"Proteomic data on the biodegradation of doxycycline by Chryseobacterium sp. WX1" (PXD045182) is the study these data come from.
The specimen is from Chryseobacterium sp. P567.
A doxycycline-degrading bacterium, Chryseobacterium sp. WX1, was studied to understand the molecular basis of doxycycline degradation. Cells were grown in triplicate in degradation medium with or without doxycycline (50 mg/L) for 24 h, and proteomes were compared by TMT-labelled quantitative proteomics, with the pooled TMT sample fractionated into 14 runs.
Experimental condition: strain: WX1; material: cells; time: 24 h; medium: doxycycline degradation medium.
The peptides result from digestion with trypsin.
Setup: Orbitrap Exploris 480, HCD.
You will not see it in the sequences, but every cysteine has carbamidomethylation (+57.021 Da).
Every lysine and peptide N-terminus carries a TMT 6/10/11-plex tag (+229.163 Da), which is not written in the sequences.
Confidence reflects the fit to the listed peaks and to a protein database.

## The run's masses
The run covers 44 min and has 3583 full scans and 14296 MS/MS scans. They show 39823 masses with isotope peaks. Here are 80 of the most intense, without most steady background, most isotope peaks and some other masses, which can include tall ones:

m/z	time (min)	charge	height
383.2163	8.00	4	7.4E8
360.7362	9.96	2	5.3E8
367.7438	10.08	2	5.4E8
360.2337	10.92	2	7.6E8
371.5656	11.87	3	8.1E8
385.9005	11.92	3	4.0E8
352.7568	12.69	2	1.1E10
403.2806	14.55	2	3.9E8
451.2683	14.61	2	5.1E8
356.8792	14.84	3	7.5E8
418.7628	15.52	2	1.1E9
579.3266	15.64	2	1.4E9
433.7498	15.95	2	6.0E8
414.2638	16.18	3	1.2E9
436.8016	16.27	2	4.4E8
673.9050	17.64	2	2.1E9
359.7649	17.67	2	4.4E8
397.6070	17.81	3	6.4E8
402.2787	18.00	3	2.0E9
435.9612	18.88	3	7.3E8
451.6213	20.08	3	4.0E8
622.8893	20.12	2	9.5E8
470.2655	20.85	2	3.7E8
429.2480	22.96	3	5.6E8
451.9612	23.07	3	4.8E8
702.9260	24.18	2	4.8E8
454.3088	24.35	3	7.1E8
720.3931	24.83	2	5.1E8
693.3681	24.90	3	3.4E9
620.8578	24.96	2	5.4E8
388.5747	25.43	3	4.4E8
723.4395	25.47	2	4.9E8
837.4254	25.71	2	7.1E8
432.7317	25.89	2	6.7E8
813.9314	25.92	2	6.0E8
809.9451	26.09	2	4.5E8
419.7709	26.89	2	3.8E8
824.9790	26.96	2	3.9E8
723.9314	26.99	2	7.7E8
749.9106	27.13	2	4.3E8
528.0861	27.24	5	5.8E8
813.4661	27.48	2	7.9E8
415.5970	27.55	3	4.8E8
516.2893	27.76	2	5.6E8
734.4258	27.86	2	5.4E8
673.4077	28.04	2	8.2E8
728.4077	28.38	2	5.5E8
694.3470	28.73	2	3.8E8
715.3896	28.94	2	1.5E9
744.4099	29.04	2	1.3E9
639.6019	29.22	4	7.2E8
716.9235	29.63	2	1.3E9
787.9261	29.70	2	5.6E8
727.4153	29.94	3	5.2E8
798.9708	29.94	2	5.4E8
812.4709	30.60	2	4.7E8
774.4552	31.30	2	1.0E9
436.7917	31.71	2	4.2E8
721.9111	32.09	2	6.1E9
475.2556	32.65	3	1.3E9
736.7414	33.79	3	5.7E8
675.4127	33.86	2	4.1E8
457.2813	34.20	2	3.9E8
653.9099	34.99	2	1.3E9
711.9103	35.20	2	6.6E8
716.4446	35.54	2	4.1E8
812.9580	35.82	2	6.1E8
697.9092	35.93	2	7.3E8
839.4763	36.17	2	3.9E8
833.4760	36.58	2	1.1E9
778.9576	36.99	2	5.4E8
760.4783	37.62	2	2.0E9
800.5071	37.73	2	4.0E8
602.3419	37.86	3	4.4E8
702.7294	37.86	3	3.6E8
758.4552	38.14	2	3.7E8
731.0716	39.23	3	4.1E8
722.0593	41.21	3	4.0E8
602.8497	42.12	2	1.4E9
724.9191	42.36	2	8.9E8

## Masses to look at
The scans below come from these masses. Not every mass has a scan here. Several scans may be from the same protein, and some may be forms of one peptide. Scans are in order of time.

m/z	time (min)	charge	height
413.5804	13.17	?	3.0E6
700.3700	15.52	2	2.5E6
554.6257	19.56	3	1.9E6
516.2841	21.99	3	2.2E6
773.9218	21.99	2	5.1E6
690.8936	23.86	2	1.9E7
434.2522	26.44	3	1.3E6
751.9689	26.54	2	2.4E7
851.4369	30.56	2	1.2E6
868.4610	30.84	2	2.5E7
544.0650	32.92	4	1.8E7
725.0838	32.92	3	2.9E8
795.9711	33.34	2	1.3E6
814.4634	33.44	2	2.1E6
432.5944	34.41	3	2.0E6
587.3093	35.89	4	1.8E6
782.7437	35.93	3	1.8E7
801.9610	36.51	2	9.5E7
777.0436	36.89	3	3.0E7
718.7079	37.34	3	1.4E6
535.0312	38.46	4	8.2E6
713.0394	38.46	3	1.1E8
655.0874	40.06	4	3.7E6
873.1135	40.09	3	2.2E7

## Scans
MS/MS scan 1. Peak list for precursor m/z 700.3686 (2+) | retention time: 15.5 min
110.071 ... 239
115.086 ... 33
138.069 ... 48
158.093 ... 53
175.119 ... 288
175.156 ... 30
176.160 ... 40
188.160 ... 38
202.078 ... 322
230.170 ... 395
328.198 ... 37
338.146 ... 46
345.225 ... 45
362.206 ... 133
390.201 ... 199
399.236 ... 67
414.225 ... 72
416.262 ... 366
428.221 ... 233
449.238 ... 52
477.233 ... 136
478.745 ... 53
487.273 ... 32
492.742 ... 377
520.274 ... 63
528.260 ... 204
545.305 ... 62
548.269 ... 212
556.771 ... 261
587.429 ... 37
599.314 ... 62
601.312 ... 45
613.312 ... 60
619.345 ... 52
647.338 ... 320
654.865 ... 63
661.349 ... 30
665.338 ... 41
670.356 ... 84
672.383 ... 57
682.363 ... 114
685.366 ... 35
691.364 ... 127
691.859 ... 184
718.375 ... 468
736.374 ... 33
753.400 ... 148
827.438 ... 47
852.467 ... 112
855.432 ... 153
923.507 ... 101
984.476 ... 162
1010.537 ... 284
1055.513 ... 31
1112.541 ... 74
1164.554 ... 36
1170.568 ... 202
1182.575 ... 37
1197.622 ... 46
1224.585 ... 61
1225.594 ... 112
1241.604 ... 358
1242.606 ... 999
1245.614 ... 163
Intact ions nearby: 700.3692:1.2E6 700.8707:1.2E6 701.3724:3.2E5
Assigned peaks: 718.38 (b5) | 230.17 (intact tag) | 492.74 (b7²⁺) | 416.26 (y4) | 647.34 (b4) | 175.12 (y1) | 1010.54 (y10) | 556.77 (b9²⁺) | 110.07 (Imm-H) | 428.22 (b6²⁺) | 548.27 (b3) | 528.26 (b8²⁺) | 390.20 (b1) | 691.86 (p-NH3²⁺) | 984.48 (b7) | 855.43 (b6) | 753.40 (y7) | 477.23 (b2) | 362.21 (a1) | 691.36 (p-H2O²⁺) | 682.36 (y6) | 852.47 (y8) | 923.51 (y9) | 1112.54 (b9) | 399.24 (y4-NH3) | 520.27 (a3) | 545.31 (y5) | 613.31 (b10²⁺) | 158.09 (y1-NH3) | 449.24 (a2) | 619.35 (a4) | 827.44 (a6) | 338.15 (AHE internal) | 345.23 (y3) | 665.34 (y6-NH3) | 328.20 (y3-NH3) | 736.37 (y7-NH3) | 1055.51 (b8)
ID: CSAVAHEAGLR
Chance of being right: 99%
From: Small ribosomal subunit protein uS11 (rpsK, A0A1Z3W7K0, Chryseobacterium indologenes)

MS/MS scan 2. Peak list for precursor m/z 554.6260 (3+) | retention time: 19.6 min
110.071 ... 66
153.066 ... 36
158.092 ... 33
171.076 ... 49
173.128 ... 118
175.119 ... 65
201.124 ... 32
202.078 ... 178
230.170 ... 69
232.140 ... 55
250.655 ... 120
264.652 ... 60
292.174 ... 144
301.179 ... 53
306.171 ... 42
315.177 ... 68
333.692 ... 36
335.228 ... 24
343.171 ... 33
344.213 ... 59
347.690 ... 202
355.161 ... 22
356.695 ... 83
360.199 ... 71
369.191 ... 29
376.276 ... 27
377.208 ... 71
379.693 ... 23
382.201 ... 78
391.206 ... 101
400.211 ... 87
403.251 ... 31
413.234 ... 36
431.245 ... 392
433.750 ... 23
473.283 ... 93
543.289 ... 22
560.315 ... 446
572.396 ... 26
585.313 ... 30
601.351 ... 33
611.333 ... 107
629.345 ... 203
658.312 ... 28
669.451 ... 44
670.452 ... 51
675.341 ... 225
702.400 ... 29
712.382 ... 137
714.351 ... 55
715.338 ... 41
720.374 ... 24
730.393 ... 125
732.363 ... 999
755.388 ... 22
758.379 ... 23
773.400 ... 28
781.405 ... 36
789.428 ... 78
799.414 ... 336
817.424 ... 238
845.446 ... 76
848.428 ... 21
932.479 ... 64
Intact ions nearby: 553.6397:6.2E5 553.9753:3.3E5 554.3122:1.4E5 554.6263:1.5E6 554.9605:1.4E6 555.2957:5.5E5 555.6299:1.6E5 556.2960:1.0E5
Assigned peaks: 732.36 (y7) | 560.32 (y5) | 431.25 (b2) | 799.41 (b6-H2O) | 817.42 (b6) | 675.34 (y6) | 629.35 (b4) | 712.38 (b5-H2O) | 730.39 (b5) | 173.13 (SI-CO internal) | 611.33 (b4-H2O) | 473.28 (y4) | 789.43 (a6) | 845.45 (y8) | 360.20 (y3) | 230.17 (intact tag) | 175.12 (y1) | 932.48 (y9) | 344.21 (b1) | 714.35 (y7-H2O) | 232.14 (y2) | 715.34 (y7-NH3) | 413.23 (b2-H2O) | 343.17 (y3-NH3) | 158.09 (y1-NH3) | 601.35 (a4) | 201.12 (SI internal) | 403.25 (a2) | 702.40 (a5) | 658.31 (y6-NH3) | 543.29 (y5-NH3)
ID: NSPTTSIGN(deam)SLQGR
Chance of being right: 99%
From: SusC/RagA family TonB-linked outer membrane protein (EU348_04210, A0A411DJ50, Chryseobacterium indologenes)

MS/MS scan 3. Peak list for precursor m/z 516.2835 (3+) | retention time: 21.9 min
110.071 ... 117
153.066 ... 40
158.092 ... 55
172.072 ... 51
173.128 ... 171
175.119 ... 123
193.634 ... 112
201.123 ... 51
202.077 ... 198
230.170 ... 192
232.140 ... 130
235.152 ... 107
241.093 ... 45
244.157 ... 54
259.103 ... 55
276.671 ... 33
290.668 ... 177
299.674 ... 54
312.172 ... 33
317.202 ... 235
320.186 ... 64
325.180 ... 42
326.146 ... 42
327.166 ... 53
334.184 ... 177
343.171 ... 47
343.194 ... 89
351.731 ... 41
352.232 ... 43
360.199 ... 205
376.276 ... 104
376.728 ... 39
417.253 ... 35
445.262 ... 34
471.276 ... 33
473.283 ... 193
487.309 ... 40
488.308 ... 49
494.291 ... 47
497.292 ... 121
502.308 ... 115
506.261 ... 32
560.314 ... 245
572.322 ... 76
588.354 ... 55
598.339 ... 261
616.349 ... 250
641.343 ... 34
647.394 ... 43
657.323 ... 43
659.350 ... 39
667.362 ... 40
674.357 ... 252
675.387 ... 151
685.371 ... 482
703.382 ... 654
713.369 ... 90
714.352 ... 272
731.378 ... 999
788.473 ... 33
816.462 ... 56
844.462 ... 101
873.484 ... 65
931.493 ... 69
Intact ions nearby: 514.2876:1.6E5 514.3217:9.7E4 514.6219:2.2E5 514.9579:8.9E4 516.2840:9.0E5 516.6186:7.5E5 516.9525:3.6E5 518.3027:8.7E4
Compared with scan 2, the neutral mass is about 115.03 Da lighter. Shared peaks include that scan's y1, y2, y3, y4 and y5.
Assigned peaks: 731.38 (y7) | 703.38 (b5) | 685.37 (b5-H2O) | 714.35 (y7-NH3) | 598.34 (b4-H2O) | 674.36 (y6) | 616.35 (b4) | 560.31 (y5) | 317.20 (b1) | 360.20 (y3) | 473.28 (y4) | 230.17 (intact tag) | 173.13 (SI-CO internal) | 675.39 (a5) | 232.14 (y2) | 175.12 (y1) | 497.29 (b3-H2O) | 844.46 (y8) | 713.37 (y7-H2O) | 931.49 (y9) | 873.48 (b7) | 816.46 (b6) | 588.35 (a4) | 158.09 (y1-NH3) | 259.10 (GNS internal) | 201.12 (SI internal) | 172.07 (GN internal) | 343.17 (y3-NH3) | 241.09 (GNS-H2O internal) | 487.31 (a3) | 788.47 (a6)
ID: SPTTSIGNSLQGR
Chance of being right: 99%
From: SusC/RagA family TonB-linked outer membrane protein (EU348_04210, A0A411DJ50, Chryseobacterium indologenes)

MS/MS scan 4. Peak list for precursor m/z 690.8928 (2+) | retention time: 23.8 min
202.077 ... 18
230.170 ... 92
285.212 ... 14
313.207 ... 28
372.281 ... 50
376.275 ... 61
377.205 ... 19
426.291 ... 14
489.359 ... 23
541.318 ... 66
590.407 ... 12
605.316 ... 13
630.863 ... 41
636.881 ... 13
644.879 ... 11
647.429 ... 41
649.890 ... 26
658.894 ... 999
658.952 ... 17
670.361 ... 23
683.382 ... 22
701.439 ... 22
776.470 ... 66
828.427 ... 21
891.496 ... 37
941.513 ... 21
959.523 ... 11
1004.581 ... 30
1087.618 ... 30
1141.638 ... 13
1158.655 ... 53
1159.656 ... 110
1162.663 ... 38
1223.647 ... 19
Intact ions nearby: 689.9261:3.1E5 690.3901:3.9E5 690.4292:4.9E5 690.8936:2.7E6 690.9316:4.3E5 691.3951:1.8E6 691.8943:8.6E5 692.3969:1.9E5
Assigned peaks: 658.89 (p-CH4SO²⁺) | 230.17 (intact tag) | 776.47 (y5) | 541.32 (b3-CH4SO) | 376.28 (y1) | 647.43 (y4) | 891.50 (y6) | 1004.58 (y7) | 670.36 (b4-CH4SO) | 489.36 (y2) | 941.51 (b7-CH4SO) | 828.43 (b6-CH4SO) | 377.21 (b1) | 426.29 (b2-CH4SO) | 605.32 (b3) | 590.41 (y3)
ID: M(ox)IDEGTIK
Chance of being right: 90%
From: Gliding motility lipoprotein GldJ (gldJ, A0A411DIU1, Chryseobacterium indologenes)

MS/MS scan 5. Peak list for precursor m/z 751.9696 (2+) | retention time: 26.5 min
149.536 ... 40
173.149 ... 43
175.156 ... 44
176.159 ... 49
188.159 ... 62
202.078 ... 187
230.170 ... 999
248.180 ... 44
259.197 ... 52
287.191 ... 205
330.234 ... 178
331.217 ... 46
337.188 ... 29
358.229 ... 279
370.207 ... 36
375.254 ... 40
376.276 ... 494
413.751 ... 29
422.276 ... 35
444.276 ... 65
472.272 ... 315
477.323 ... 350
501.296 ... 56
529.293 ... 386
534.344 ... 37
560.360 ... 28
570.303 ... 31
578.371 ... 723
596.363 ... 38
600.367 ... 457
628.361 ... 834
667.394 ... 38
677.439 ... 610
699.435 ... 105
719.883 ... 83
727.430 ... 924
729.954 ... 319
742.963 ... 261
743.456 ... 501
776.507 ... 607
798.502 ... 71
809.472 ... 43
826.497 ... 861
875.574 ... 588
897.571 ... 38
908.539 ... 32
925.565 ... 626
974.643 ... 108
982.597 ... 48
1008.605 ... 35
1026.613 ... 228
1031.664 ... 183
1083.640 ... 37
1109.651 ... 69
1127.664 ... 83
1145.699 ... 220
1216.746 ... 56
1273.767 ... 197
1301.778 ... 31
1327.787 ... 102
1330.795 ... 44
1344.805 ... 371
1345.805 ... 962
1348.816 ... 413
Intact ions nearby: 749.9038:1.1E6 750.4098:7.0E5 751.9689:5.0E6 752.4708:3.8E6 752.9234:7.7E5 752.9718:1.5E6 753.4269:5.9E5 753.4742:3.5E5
Assigned peaks: 230.17 (intact tag) | 727.43 (b6) | 826.50 (b7) | 628.36 (b5) | 578.37 (y3) | 925.57 (b8) | 677.44 (y4) | 776.51 (y5) | 875.57 (y6) | 743.46 (p-NH3²⁺) | 376.28 (y1) | 600.37 (y10-NH3²⁺) | 529.29 (b4) | 477.32 (y2) | 472.27 (b3) | 358.23 (b2) | 742.96 (p-H2O²⁺) | 1026.61 (b9) | 1145.70 (y9) | 287.19 (b1) | 1031.66 (y8) | 330.23 (a2) | 974.64 (y7) | 699.44 (a6) | 1127.66 (b10) | 798.50 (a7) | 1109.65 (b10-H2O) | 444.28 (a3) | 1216.75 (y10) | 501.30 (a4) | 259.20 (a1) | 809.47 (b7-NH3) | 897.57 (a8) | 370.21 (NGVV internal) | 1008.61 (b9-H2O) | 908.54 (b8-NH3) | 560.36 (y3-H2O)
ID: GANGVVVVTTK
Chance of being right: 99%
From: SusC/RagA family TonB-linked outer membrane protein (EU348_04210, A0A411DJ50, Chryseobacterium indologenes)

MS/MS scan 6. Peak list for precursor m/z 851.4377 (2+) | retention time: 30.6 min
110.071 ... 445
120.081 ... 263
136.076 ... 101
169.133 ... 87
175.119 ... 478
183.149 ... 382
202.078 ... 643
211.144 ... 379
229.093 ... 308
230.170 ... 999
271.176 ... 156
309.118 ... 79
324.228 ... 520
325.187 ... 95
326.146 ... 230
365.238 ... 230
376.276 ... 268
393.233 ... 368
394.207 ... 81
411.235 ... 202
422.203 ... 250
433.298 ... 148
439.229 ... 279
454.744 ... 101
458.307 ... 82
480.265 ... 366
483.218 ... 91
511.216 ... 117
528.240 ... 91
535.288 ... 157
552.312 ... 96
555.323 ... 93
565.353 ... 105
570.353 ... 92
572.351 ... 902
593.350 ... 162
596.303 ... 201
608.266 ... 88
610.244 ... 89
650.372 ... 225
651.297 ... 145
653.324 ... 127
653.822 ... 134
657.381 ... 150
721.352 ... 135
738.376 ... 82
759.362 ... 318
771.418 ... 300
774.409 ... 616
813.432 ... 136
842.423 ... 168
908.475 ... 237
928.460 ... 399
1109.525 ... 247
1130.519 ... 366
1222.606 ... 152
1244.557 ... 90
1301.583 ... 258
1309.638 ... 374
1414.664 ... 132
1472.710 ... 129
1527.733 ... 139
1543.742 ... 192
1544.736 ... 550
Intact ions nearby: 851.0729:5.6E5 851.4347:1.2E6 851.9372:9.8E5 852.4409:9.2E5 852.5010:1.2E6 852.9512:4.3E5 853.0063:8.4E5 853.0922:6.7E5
Assigned peaks: 230.17 (intact tag) | 572.35 (y5) | 774.41 (y7) | 175.12 (y1) | 928.46 (b6) | 1309.64 (y12) | 393.23 (b1) | 480.27 (b2) | 1130.52 (b8) | 1301.58 (b10) | 1109.53 (y10) | 365.24 (a1) | 650.37 (b4) | 842.42 (p-H2O²⁺) | 593.35 (b3) | 271.18 (y2-NH3) | 1222.61 (y11) | 813.43 (b5) | 1414.66 (b11) | 565.35 (a3) | 136.08 (Imm-Y) | 555.32 (y5-NH3) | 1244.56 (b9) | 458.31 (y4)
ID: YSLGYDSDNGIIR
Chance of being right: 99%
From: SusC/RagA family TonB-linked outer membrane protein (EU348_04210, A0A411DJ50, Chryseobacterium indologenes)

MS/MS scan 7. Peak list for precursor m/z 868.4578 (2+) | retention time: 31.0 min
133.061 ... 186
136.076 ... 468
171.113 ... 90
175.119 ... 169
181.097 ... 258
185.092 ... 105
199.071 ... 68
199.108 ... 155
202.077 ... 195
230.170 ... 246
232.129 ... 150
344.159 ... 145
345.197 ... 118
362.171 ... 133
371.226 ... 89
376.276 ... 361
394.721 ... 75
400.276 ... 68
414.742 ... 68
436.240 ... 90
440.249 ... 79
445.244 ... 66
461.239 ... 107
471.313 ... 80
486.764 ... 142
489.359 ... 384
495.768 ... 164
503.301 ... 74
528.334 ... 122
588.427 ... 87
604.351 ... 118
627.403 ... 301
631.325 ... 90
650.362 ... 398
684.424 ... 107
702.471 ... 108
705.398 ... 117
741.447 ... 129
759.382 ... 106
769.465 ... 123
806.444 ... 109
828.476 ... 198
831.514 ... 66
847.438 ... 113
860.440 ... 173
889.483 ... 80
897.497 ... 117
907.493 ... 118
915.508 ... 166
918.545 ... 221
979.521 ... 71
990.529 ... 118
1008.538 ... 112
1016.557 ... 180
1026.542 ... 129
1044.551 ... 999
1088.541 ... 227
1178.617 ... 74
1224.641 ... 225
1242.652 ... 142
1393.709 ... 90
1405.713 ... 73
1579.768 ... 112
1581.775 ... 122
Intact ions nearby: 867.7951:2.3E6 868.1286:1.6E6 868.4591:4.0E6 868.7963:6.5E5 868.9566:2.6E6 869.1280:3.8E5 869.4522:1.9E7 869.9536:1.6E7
Assigned peaks: 1044.55 (b10) | 136.08 (Imm-Y) | 627.40 (b5) | 230.17 (intact tag) | 1224.64 (b12-H2O) | 828.48 (b8) | 133.06 (y1) | 1016.56 (a10) | 915.51 (b9) | 232.13 (y2) | 344.16 (PTY-H2O internal) | 1242.65 (b12) | 362.17 (PTY internal) | 1026.54 (b10-H2O) | 741.45 (b7) | 528.33 (b4) | 897.50 (b9-H2O) | 461.24 (PTYV internal) | 684.42 (b6) | 471.31 (b3) | 1405.71 (b13) | 400.28 (b2)
ID: GIAGVGGSSEPTYVVN
Chance of being right: 99%
From: SusC/RagA family TonB-linked outer membrane protein (EU348_04210, A0A411DJ50, Chryseobacterium indologenes)

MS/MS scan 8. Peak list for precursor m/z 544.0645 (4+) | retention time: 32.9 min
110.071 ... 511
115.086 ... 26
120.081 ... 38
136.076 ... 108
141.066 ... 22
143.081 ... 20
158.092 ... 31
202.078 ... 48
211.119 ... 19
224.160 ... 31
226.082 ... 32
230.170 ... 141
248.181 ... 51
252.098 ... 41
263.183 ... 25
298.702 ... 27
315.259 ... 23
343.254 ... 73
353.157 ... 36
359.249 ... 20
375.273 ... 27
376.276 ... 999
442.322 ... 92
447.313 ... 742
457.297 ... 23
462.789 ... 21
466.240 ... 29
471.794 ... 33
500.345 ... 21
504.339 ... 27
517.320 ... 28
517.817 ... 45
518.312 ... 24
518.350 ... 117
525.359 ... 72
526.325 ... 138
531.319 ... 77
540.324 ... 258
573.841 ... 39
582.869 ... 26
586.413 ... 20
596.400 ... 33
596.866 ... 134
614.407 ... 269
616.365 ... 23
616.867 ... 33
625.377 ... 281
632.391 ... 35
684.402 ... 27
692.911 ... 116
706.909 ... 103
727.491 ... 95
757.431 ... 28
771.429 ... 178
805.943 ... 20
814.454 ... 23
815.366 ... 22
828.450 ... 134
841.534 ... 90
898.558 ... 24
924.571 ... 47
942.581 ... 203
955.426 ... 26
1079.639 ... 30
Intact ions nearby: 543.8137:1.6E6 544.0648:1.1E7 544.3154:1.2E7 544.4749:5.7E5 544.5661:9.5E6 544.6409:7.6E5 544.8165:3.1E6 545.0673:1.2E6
Assigned peaks: 376.28 (y1) | 447.31 (y2) | 110.07 (Imm-H) | 625.38 (b10²⁺) | 614.41 (b4) | 540.32 (b8²⁺) | 942.58 (b7) | 771.43 (b12²⁺) | 230.17 (intact tag) | 596.87 (b9²⁺) | 828.45 (b13²⁺) | 518.35 (y3) | 136.08 (Imm-Y) | 706.91 (b11²⁺) | 727.49 (b5) | 442.32 (b2) | 841.53 (b6) | 531.32 (b8-H2O²⁺) | 343.25 (b1) | 525.36 (b3-H2O) | 924.57 (b7-H2O) | 353.16 (NTH internal) | 632.39 (y4) | 596.40 (b4-H2O) | 616.87 (b10-NH3²⁺) | 224.16 (y2²⁺) | 1079.64 (b8) | 466.24 (LNTH internal) | 115.09 (AA-CO internal) | 616.37 (b10-H2O²⁺) | 315.26 (a1) | 586.41 (a4) | 359.25 (y1-NH3) | 143.08 (AA internal)
ID: LVTALNTHIGYENAAK
Chance of being right: 99%
From: Fumarate hydratase class II (fumC, A0A411DP64, Chryseobacterium indologenes)

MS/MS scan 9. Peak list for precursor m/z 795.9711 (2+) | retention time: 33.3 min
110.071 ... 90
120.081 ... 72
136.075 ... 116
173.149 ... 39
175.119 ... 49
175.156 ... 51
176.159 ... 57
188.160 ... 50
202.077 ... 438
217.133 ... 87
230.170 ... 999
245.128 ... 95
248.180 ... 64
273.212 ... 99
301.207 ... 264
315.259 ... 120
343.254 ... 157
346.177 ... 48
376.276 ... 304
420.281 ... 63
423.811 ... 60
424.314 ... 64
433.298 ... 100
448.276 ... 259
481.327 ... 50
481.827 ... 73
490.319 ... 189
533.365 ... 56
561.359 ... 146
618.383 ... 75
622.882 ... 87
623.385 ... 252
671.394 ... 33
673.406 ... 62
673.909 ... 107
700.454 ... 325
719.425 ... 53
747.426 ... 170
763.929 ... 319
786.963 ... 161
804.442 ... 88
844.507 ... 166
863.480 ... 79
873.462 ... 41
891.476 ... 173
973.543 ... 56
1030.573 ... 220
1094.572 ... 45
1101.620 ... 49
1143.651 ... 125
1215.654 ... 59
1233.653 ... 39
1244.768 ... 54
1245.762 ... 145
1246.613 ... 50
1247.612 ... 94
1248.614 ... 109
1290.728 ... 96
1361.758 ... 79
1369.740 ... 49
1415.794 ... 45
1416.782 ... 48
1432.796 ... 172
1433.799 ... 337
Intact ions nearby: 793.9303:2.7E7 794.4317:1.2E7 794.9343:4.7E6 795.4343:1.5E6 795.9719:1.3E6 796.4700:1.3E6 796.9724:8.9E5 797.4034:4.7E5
Assigned peaks: 230.17 (intact tag) | 700.45 (y4) | 376.28 (y1) | 301.21 (b1) | 448.28 (b2) | 1030.57 (y8) | 490.32 (y2) | 891.48 (b7) | 747.43 (b5) | 844.51 (y6) | 786.96 (p-H2O²⁺) | 561.36 (b3) | 1143.65 (y9) | 273.21 (a1) | 1290.73 (y10) | 804.44 (b6) | 863.48 (a7) | 618.38 (b4) | 120.08 (Imm-F) | 420.28 (a2) | 1215.65 (b10) | 973.54 (y7) | 533.37 (a3) | 719.43 (a5) | 1101.62 (b9) | 873.46 (b7-H2O)
ID: AFLGEGSPINK
Chance of being right: 90%
From: SusC/RagA family TonB-linked outer membrane protein (EU348_04210, A0A411DJ50, Chryseobacterium indologenes)

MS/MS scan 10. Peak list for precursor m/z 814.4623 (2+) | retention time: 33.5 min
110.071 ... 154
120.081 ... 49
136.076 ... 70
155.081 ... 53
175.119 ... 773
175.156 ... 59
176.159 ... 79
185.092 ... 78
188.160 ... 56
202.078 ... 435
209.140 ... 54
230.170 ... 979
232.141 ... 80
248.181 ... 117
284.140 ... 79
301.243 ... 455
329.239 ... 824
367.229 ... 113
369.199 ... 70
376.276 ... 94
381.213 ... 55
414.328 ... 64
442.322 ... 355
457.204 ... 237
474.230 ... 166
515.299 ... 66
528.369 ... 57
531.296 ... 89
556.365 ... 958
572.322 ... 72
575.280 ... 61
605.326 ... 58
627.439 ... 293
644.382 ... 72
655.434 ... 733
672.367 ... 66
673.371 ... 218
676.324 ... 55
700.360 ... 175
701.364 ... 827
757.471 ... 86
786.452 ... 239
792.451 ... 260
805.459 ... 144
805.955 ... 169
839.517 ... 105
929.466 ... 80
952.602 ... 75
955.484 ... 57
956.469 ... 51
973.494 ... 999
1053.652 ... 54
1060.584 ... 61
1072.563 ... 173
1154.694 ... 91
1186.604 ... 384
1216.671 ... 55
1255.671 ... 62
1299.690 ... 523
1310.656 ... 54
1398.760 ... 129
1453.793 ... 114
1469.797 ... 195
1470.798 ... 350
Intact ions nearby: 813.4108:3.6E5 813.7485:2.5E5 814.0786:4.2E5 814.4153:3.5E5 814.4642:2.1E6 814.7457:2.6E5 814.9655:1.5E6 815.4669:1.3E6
Assigned peaks: 973.49 (y9) | 230.17 (intact tag) | 556.37 (b3) | 329.24 (b1) | 175.12 (y1) | 655.43 (b4) | 1299.69 (y12) | 301.24 (a1) | 1186.60 (y11) | 442.32 (b2) | 627.44 (a4) | 457.20 (y4-NH3) | 1072.56 (y10) | 805.96 (p-NH3²⁺) | 474.23 (y4) | 805.46 (p-H2O²⁺) | 839.52 (b6) | 1154.69 (b9) | 185.09 (PS internal) | 952.60 (b7) | 414.33 (a2) | 575.28 (y5) | 528.37 (a3) | 955.48 (y9-H2O) | 676.32 (y6) | 1053.65 (b8) | 956.47 (y9-NH3)
ID: VINVPSITTPSDR
Chance of being right: 99%
From: SusC/RagA family TonB-linked outer membrane protein (EU348_04210, A0A411DJ50, Chryseobacterium indologenes)

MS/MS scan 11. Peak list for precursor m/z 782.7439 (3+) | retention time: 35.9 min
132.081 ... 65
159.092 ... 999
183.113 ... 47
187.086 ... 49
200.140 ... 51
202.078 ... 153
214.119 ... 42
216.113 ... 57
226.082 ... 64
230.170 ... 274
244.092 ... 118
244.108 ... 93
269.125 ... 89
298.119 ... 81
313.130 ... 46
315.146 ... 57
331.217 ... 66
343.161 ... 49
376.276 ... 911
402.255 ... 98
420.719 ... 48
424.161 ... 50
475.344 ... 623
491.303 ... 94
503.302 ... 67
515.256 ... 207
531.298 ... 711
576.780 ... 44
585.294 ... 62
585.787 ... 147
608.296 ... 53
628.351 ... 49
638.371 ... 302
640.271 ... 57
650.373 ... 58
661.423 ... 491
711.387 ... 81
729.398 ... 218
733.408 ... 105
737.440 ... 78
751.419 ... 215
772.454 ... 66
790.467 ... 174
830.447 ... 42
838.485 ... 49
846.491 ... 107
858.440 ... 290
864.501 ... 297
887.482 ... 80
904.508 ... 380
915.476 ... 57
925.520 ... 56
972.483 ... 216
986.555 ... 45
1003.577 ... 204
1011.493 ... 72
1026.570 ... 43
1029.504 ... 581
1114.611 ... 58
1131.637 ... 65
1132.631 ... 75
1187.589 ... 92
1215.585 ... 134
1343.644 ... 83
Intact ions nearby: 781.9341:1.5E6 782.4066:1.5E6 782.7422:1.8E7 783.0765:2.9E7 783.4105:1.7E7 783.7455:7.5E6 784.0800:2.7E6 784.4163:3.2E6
Assigned peaks: 159.09 (Imm-W) | 376.28 (y1) | 531.30 (b3) | 475.34 (y2) | 1029.50 (b8) | 661.42 (y3) | 904.51 (y5) | 858.44 (b6) | 230.17 (intact tag) | 729.40 (b5) | 972.48 (b7) | 1003.58 (y6) | 790.47 (y4) | 1215.59 (b9) | 244.09 (EN internal) | 402.26 (b2) | 244.11 (GW internal) | 1187.59 (a9) | 1343.64 (b10) | 711.39 (b5-H2O) | 887.48 (y5-NH3) | 1011.49 (b8-H2O) | 503.30 (a3) | 331.22 (b1) | 772.45 (y4-H2O) | 1131.64 (y7) | 226.08 (EN-H2O internal) | 1114.61 (y7-NH3) | 315.15 (WQ internal) | 216.11 (GW-CO internal) | 343.16 (VNE internal) | 628.35 (b4) | 986.56 (y6-NH3) | 214.12 (VN internal) | 830.45 (a6)
ID: TAEPTENGWQVNEWVK
Chance of being right: 99%
From: a variant or close relative of 2,3,4,5-tetrahydropyridine-2,6-dicarboxylate N-succinyltransferase (EU348_22280, A0A411DTN9, Chryseobacterium indologenes)

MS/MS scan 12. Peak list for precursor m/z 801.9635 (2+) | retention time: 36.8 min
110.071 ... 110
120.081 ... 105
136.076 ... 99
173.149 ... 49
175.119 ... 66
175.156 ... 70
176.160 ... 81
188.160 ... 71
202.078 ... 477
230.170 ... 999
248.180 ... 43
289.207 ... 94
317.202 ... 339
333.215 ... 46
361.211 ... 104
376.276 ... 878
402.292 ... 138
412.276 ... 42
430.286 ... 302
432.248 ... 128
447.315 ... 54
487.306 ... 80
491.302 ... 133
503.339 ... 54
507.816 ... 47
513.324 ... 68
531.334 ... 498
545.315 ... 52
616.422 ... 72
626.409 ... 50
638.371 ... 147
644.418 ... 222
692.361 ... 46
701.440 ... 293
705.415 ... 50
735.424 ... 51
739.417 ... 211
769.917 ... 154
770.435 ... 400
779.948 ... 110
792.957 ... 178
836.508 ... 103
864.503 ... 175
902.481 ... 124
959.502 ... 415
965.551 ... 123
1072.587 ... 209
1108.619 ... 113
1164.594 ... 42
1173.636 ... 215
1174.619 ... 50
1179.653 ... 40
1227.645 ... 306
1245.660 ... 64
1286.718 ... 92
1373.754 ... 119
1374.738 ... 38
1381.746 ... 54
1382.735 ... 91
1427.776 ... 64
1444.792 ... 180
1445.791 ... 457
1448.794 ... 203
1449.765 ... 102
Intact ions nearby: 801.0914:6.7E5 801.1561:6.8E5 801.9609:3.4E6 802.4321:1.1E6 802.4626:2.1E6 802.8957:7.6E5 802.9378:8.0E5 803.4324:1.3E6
Assigned peaks: 230.17 (intact tag) | 376.28 (y1) | 531.33 (b3) | 959.50 (y6) | 317.20 (b1) | 1227.65 (b9) | 430.29 (b2) | 701.44 (b5) | 644.42 (b4) | 1173.64 (y8) | 739.42 (y4) | 1072.59 (y7) | 792.96 (p-H2O²⁺) | 864.50 (b6) | 638.37 (y3) | 402.29 (a2) | 491.30 (y2) | 902.48 (y5) | 965.55 (b7) | 120.08 (Imm-F) | 836.51 (a6) | 136.08 (Imm-Y) | 289.21 (a1) | 1286.72 (y9) | 616.42 (a4) | 513.32 (b3-H2O) | 503.34 (a3) | 626.41 (b4-H2O) | 412.28 (b2-H2O)
ID: SLTLGYTFDK
Chance of being right: 99%
From: SusC/RagA family TonB-linked outer membrane protein (EU348_04210, A0A411DJ50, Chryseobacterium indologenes)

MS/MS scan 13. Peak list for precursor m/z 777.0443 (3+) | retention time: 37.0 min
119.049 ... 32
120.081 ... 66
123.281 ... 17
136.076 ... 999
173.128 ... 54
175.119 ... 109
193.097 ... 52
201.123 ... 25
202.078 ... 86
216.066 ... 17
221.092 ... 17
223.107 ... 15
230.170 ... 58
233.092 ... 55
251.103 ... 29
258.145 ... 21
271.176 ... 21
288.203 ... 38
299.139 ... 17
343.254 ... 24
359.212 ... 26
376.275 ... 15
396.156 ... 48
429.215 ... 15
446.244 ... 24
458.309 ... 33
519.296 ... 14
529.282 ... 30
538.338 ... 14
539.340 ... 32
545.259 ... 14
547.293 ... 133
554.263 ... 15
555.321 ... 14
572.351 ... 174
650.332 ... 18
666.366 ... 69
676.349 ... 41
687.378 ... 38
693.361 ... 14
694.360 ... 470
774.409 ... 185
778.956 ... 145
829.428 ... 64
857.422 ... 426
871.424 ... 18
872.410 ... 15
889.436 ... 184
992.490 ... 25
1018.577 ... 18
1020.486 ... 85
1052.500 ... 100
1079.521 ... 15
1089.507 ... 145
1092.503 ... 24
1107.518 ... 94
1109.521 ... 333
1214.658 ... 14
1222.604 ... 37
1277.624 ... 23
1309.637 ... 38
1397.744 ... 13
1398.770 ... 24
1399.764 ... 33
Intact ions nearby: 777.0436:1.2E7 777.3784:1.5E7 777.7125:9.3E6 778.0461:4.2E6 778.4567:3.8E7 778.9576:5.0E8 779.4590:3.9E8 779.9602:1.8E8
Compared with scan 6, this peptide measures about 627.25 Da heavier. The peaks in common include scan 6's y1, y4, y5, y7, y10, y11 and y12. Shifted by that mass: that scan's b1 to 1020.49 (b6 here), b2 to 1107.52 (b7 here), b4 to 1277.62 (b9 here).
Assigned peaks: 136.08 (Imm-Y) | 694.36 (b4) | 857.42 (b5) | 1109.52 (y10) | 774.41 (y7) | 889.44 (y8) | 572.35 (y5) | 1089.51 (b7-H2O) | 547.29 (b3) | 175.12 (y1) | 1052.50 (y9) | 1107.52 (b7) | 1020.49 (b6) | 666.37 (a4) | 120.08 (Imm-F) | 829.43 (a5) | 230.17 (intact tag) | 233.09 (YS-H2O internal) | 173.13 (SL-CO internal) | 193.10 (GY-CO internal) | 676.35 (b4-H2O) | 1309.64 (y12) | 288.20 (y2) | 687.38 (y6) | 1222.60 (y11) | 458.31 (y4) | 529.28 (b3-H2O) | 251.10 (YS internal) | 359.21 (b1) | 201.12 (SL internal) | 992.49 (a6) | 446.24 (b2) | 1092.50 (y10-NH3) | 1277.62 (b9) | 258.15 (SLG internal) | 271.18 (y2-NH3) | 871.42 (y8-H2O) | 221.09 (GY internal) | 223.11 (YS-CO internal) | 872.41 (y8-NH3) | 1079.52 (a7) | 519.30 (a3) | 555.32 (y5-NH3)
ID: ESTFYYSLGYDSDNGIIR
Chance of being right: 99%
From: SusC/RagA family TonB-linked outer membrane protein (EU348_04210, A0A411DJ50, Chryseobacterium indologenes)

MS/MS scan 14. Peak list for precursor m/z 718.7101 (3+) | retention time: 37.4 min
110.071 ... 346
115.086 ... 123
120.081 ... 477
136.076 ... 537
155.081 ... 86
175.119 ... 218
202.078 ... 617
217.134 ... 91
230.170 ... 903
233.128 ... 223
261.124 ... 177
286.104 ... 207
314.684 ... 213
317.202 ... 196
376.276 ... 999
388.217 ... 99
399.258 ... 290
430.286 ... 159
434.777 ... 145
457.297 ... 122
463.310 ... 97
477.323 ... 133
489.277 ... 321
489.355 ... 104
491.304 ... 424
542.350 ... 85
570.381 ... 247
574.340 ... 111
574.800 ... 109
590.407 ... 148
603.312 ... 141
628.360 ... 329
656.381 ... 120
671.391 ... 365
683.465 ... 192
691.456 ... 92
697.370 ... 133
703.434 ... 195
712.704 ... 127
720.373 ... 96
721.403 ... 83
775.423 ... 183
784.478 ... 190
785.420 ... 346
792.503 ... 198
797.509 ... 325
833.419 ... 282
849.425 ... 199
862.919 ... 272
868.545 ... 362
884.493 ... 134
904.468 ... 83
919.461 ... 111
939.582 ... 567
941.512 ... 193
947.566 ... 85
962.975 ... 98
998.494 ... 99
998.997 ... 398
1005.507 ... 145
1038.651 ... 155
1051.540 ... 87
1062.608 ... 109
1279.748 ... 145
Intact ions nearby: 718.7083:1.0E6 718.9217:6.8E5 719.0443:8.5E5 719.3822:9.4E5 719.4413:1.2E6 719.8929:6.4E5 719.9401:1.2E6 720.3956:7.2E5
Assigned peaks: 376.28 (y1) | 230.17 (intact tag) | 120.08 (Imm-F) | 491.30 (y2) | 785.42 (b5-CH4SO) | 110.07 (Imm-H) | 628.36 (y3) | 314.68 (y3²⁺) | 849.43 (b5) | 941.51 (b7-CH4SO) | 775.42 (y4) | 1005.51 (b7) | 603.31 (y8²⁺) | 884.49 (b6-CH4SO) | 712.70 (p-NH3³⁺) | 656.38 (b4-CH4SO) | 574.80 (y7²⁺) | 388.22 (y4²⁺) | 720.37 (b4) | 1051.54 (y6) | 904.47 (y5)
ID: M(ox)ETIEVGPFEFHDK selected as M+1
Chance of being right: 90%
From: 2,3,4,5-tetrahydropyridine-2,6-dicarboxylate N-succinyltransferase (EU348_22280, A0A411DTN9, Chryseobacterium indologenes)

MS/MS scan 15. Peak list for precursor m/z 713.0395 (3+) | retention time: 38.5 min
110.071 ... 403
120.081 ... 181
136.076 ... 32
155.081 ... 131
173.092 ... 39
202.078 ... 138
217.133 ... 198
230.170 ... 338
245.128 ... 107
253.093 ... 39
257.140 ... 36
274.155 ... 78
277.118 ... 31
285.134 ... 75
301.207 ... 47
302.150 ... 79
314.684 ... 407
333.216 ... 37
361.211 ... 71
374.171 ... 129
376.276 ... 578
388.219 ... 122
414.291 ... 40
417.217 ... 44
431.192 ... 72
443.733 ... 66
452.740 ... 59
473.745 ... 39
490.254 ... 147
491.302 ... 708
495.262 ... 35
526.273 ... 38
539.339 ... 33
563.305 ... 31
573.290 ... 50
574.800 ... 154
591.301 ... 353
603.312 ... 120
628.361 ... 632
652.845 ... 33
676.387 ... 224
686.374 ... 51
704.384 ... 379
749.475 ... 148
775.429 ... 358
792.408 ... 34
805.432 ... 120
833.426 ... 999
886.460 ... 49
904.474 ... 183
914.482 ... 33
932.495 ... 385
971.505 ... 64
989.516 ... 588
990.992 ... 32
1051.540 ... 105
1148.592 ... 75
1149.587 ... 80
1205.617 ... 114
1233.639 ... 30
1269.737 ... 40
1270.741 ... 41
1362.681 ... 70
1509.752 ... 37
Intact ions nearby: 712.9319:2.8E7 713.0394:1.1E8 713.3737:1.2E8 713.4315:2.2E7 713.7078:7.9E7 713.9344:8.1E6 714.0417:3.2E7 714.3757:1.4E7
Assigned peaks: 833.43 (b5) | 491.30 (y2) | 628.36 (y3) | 989.52 (b7) | 376.28 (y1) | 314.68 (y3²⁺) | 110.07 (Imm-H) | 932.50 (b6) | 704.38 (b4) | 775.43 (y4) | 591.30 (b3) | 230.17 (intact tag) | 676.39 (a4) | 217.13 (PF-CO internal) | 904.47 (y5) | 120.08 (Imm-F) | 574.80 (y7²⁺) | 490.25 (b2) | 155.08 (GP internal) | 374.17 (PFE internal) | 388.22 (y4²⁺) | 805.43 (a5) | 603.31 (y8²⁺) | 1205.62 (y8) | 245.13 (PF internal) | 1051.54 (y6) | 1149.59 (y7 isotope) | 302.15 (GPF internal) | 1148.59 (y7) | 285.13 (FH internal) | 431.19 (GPFE internal) | 361.21 (b1) | 1362.68 (b10) | 443.73 (y5-H2O²⁺) | 971.51 (b7-H2O) | 452.74 (y5²⁺) | 686.37 (b4-H2O) | 573.29 (b3-H2O) | 886.46 (y5-H2O) | 253.09 (HD internal) | 526.27 (y6²⁺) | 1509.75 (b11) | 333.22 (a1) | 257.14 (FH-CO internal) | 914.48 (b6-H2O) | 652.85 (y9²⁺) | 563.31 (a3) | 277.12 (FE internal) | 1233.64 (b9)
ID: METIEVGPFEFHDK
Chance of being right: 99%
From: 2,3,4,5-tetrahydropyridine-2,6-dicarboxylate N-succinyltransferase (EU348_22280, A0A411DTN9, Chryseobacterium indologenes)

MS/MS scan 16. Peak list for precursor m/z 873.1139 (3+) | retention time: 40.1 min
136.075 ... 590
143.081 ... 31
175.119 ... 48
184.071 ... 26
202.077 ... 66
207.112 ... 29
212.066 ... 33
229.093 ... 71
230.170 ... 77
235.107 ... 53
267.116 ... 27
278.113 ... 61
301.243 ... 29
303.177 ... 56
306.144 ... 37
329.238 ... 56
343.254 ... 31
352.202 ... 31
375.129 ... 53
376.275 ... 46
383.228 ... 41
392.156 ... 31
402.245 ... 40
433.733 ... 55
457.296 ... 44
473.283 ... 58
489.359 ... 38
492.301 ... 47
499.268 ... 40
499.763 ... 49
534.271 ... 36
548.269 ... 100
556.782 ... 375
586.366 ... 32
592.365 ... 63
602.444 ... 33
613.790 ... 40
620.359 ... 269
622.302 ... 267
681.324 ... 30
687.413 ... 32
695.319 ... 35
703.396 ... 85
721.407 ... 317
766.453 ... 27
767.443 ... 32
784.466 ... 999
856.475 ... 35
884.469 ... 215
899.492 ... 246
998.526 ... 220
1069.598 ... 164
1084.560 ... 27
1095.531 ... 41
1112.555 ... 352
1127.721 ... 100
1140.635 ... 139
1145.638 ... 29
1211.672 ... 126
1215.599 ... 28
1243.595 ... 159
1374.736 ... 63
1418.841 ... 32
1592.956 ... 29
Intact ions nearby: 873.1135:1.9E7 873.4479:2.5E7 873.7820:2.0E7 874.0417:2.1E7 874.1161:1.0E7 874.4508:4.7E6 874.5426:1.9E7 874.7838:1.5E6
Assigned peaks: 784.47 (y8) | 136.08 (Imm-Y) | 1112.56 (b8) | 721.41 (b5) | 620.36 (b4) | 899.49 (y9) | 884.47 (b6) | 1069.60 (y11) | 1243.60 (b9) | 1140.64 (y12) | 1211.67 (y13) | 703.40 (b5-H2O) | 230.17 (intact tag) | 229.09 (NN internal) | 592.37 (a4) | 1374.74 (y14) | 278.11 (YN internal) | 473.28 (y5) | 303.18 (y3) | 235.11 (YA internal) | 175.12 (y1) | 457.30 (b3) | 1095.53 (b8-NH3) | 383.23 (PTLA internal) | 402.25 (y4) | 306.14 (YAA internal) | 856.48 (a6) | 586.37 (y6) | 767.44 (y8-NH3) | 687.41 (y7) | 392.16 (YNN internal) | 143.08 (AA internal) | 343.25 (b1) | 207.11 (YA-CO internal) | 1215.60 (a9) | 766.45 (y8-H2O) | 1084.56 (a8)
ID: LGGYTYNNMYAAAVDPTLAVAGR
Chance of being right: 99%
From: SusC/RagA family TonB-linked outer membrane protein (EU348_04210, A0A411DJ50, Chryseobacterium indologenes)

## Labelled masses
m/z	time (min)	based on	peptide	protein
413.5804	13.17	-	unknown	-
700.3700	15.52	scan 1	CSAVAHEAGLR	rpsK
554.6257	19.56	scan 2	NSPTTSIGN(deam)SLQGR	SusC/RagA family TonB-linked outer membrane protein (A0A411DJ50)
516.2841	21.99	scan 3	SPTTSIGNSLQGR	SusC/RagA family TonB-linked outer membrane protein (A0A411DJ50)
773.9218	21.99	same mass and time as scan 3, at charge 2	SPTTSIGNSLQGR	SusC/RagA family TonB-linked outer membrane protein (A0A411DJ50)
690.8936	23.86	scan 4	M(ox)IDEGTIK	gldJ
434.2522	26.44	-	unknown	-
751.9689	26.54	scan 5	GANGVVVVTTK	SusC/RagA family TonB-linked outer membrane protein (A0A411DJ50)
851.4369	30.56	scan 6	YSLGYDSDNGIIR	SusC/RagA family TonB-linked outer membrane protein (A0A411DJ50)
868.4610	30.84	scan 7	GIAGVGGSSEPTYVVN	SusC/RagA family TonB-linked outer membrane protein (A0A411DJ50)
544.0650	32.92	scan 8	LVTALNTHIGYENAAK	fumC
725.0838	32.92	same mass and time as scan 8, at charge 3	LVTALNTHIGYENAAK	fumC
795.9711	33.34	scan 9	AFLGEGSPINK	SusC/RagA family TonB-linked outer membrane protein (A0A411DJ50)
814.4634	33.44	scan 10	VINVPSITTPSDR	SusC/RagA family TonB-linked outer membrane protein (A0A411DJ50)
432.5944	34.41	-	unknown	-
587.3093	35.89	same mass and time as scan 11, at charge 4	TAEPTENGWQVNEWVK	a variant or close relative of 2,3,4,5-tetrahydropyridine-2,6-dicarboxylate N-succinyltransferase (A0A411DTN9)
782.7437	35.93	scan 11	TAEPTENGWQVNEWVK	a variant or close relative of 2,3,4,5-tetrahydropyridine-2,6-dicarboxylate N-succinyltransferase (A0A411DTN9)
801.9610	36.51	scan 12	SLTLGYTFDK	SusC/RagA family TonB-linked outer membrane protein (A0A411DJ50)
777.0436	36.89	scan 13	ESTFYYSLGYDSDNGIIR	SusC/RagA family TonB-linked outer membrane protein (A0A411DJ50)
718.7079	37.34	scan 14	M(ox)ETIEVGPFEFHDK selected as M+1	2,3,4,5-tetrahydropyridine-2,6-dicarboxylate N-succinyltransferase (A0A411DTN9)
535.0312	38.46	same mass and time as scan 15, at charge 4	METIEVGPFEFHDK	2,3,4,5-tetrahydropyridine-2,6-dicarboxylate N-succinyltransferase (A0A411DTN9)
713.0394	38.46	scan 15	METIEVGPFEFHDK	2,3,4,5-tetrahydropyridine-2,6-dicarboxylate N-succinyltransferase (A0A411DTN9)
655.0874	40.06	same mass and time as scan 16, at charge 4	LGGYTYNNMYAAAVDPTLAVAGR	SusC/RagA family TonB-linked outer membrane protein (A0A411DJ50)
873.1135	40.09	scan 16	LGGYTYNNMYAAAVDPTLAVAGR	SusC/RagA family TonB-linked outer membrane protein (A0A411DJ50)

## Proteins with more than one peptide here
- Scans 2, 3, 5, 6, 7, 9, 10, 12, 13 and 16: 10 peptides of SusC/RagA family TonB-linked outer membrane protein (EU348_04210, A0A411DJ50, Chryseobacterium indologenes). These scans cover residues 67-80, 103-118, 154-164, 251-268, 466-478, 788-810 and 854-874 of its 931 residues.
- Scans 11, 14 and 15: 2 peptides of 2,3,4,5-tetrahydropyridine-2,6-dicarboxylate N-succinyltransferase (EU348_22280, A0A411DTN9, Chryseobacterium indologenes) or of its close relatives.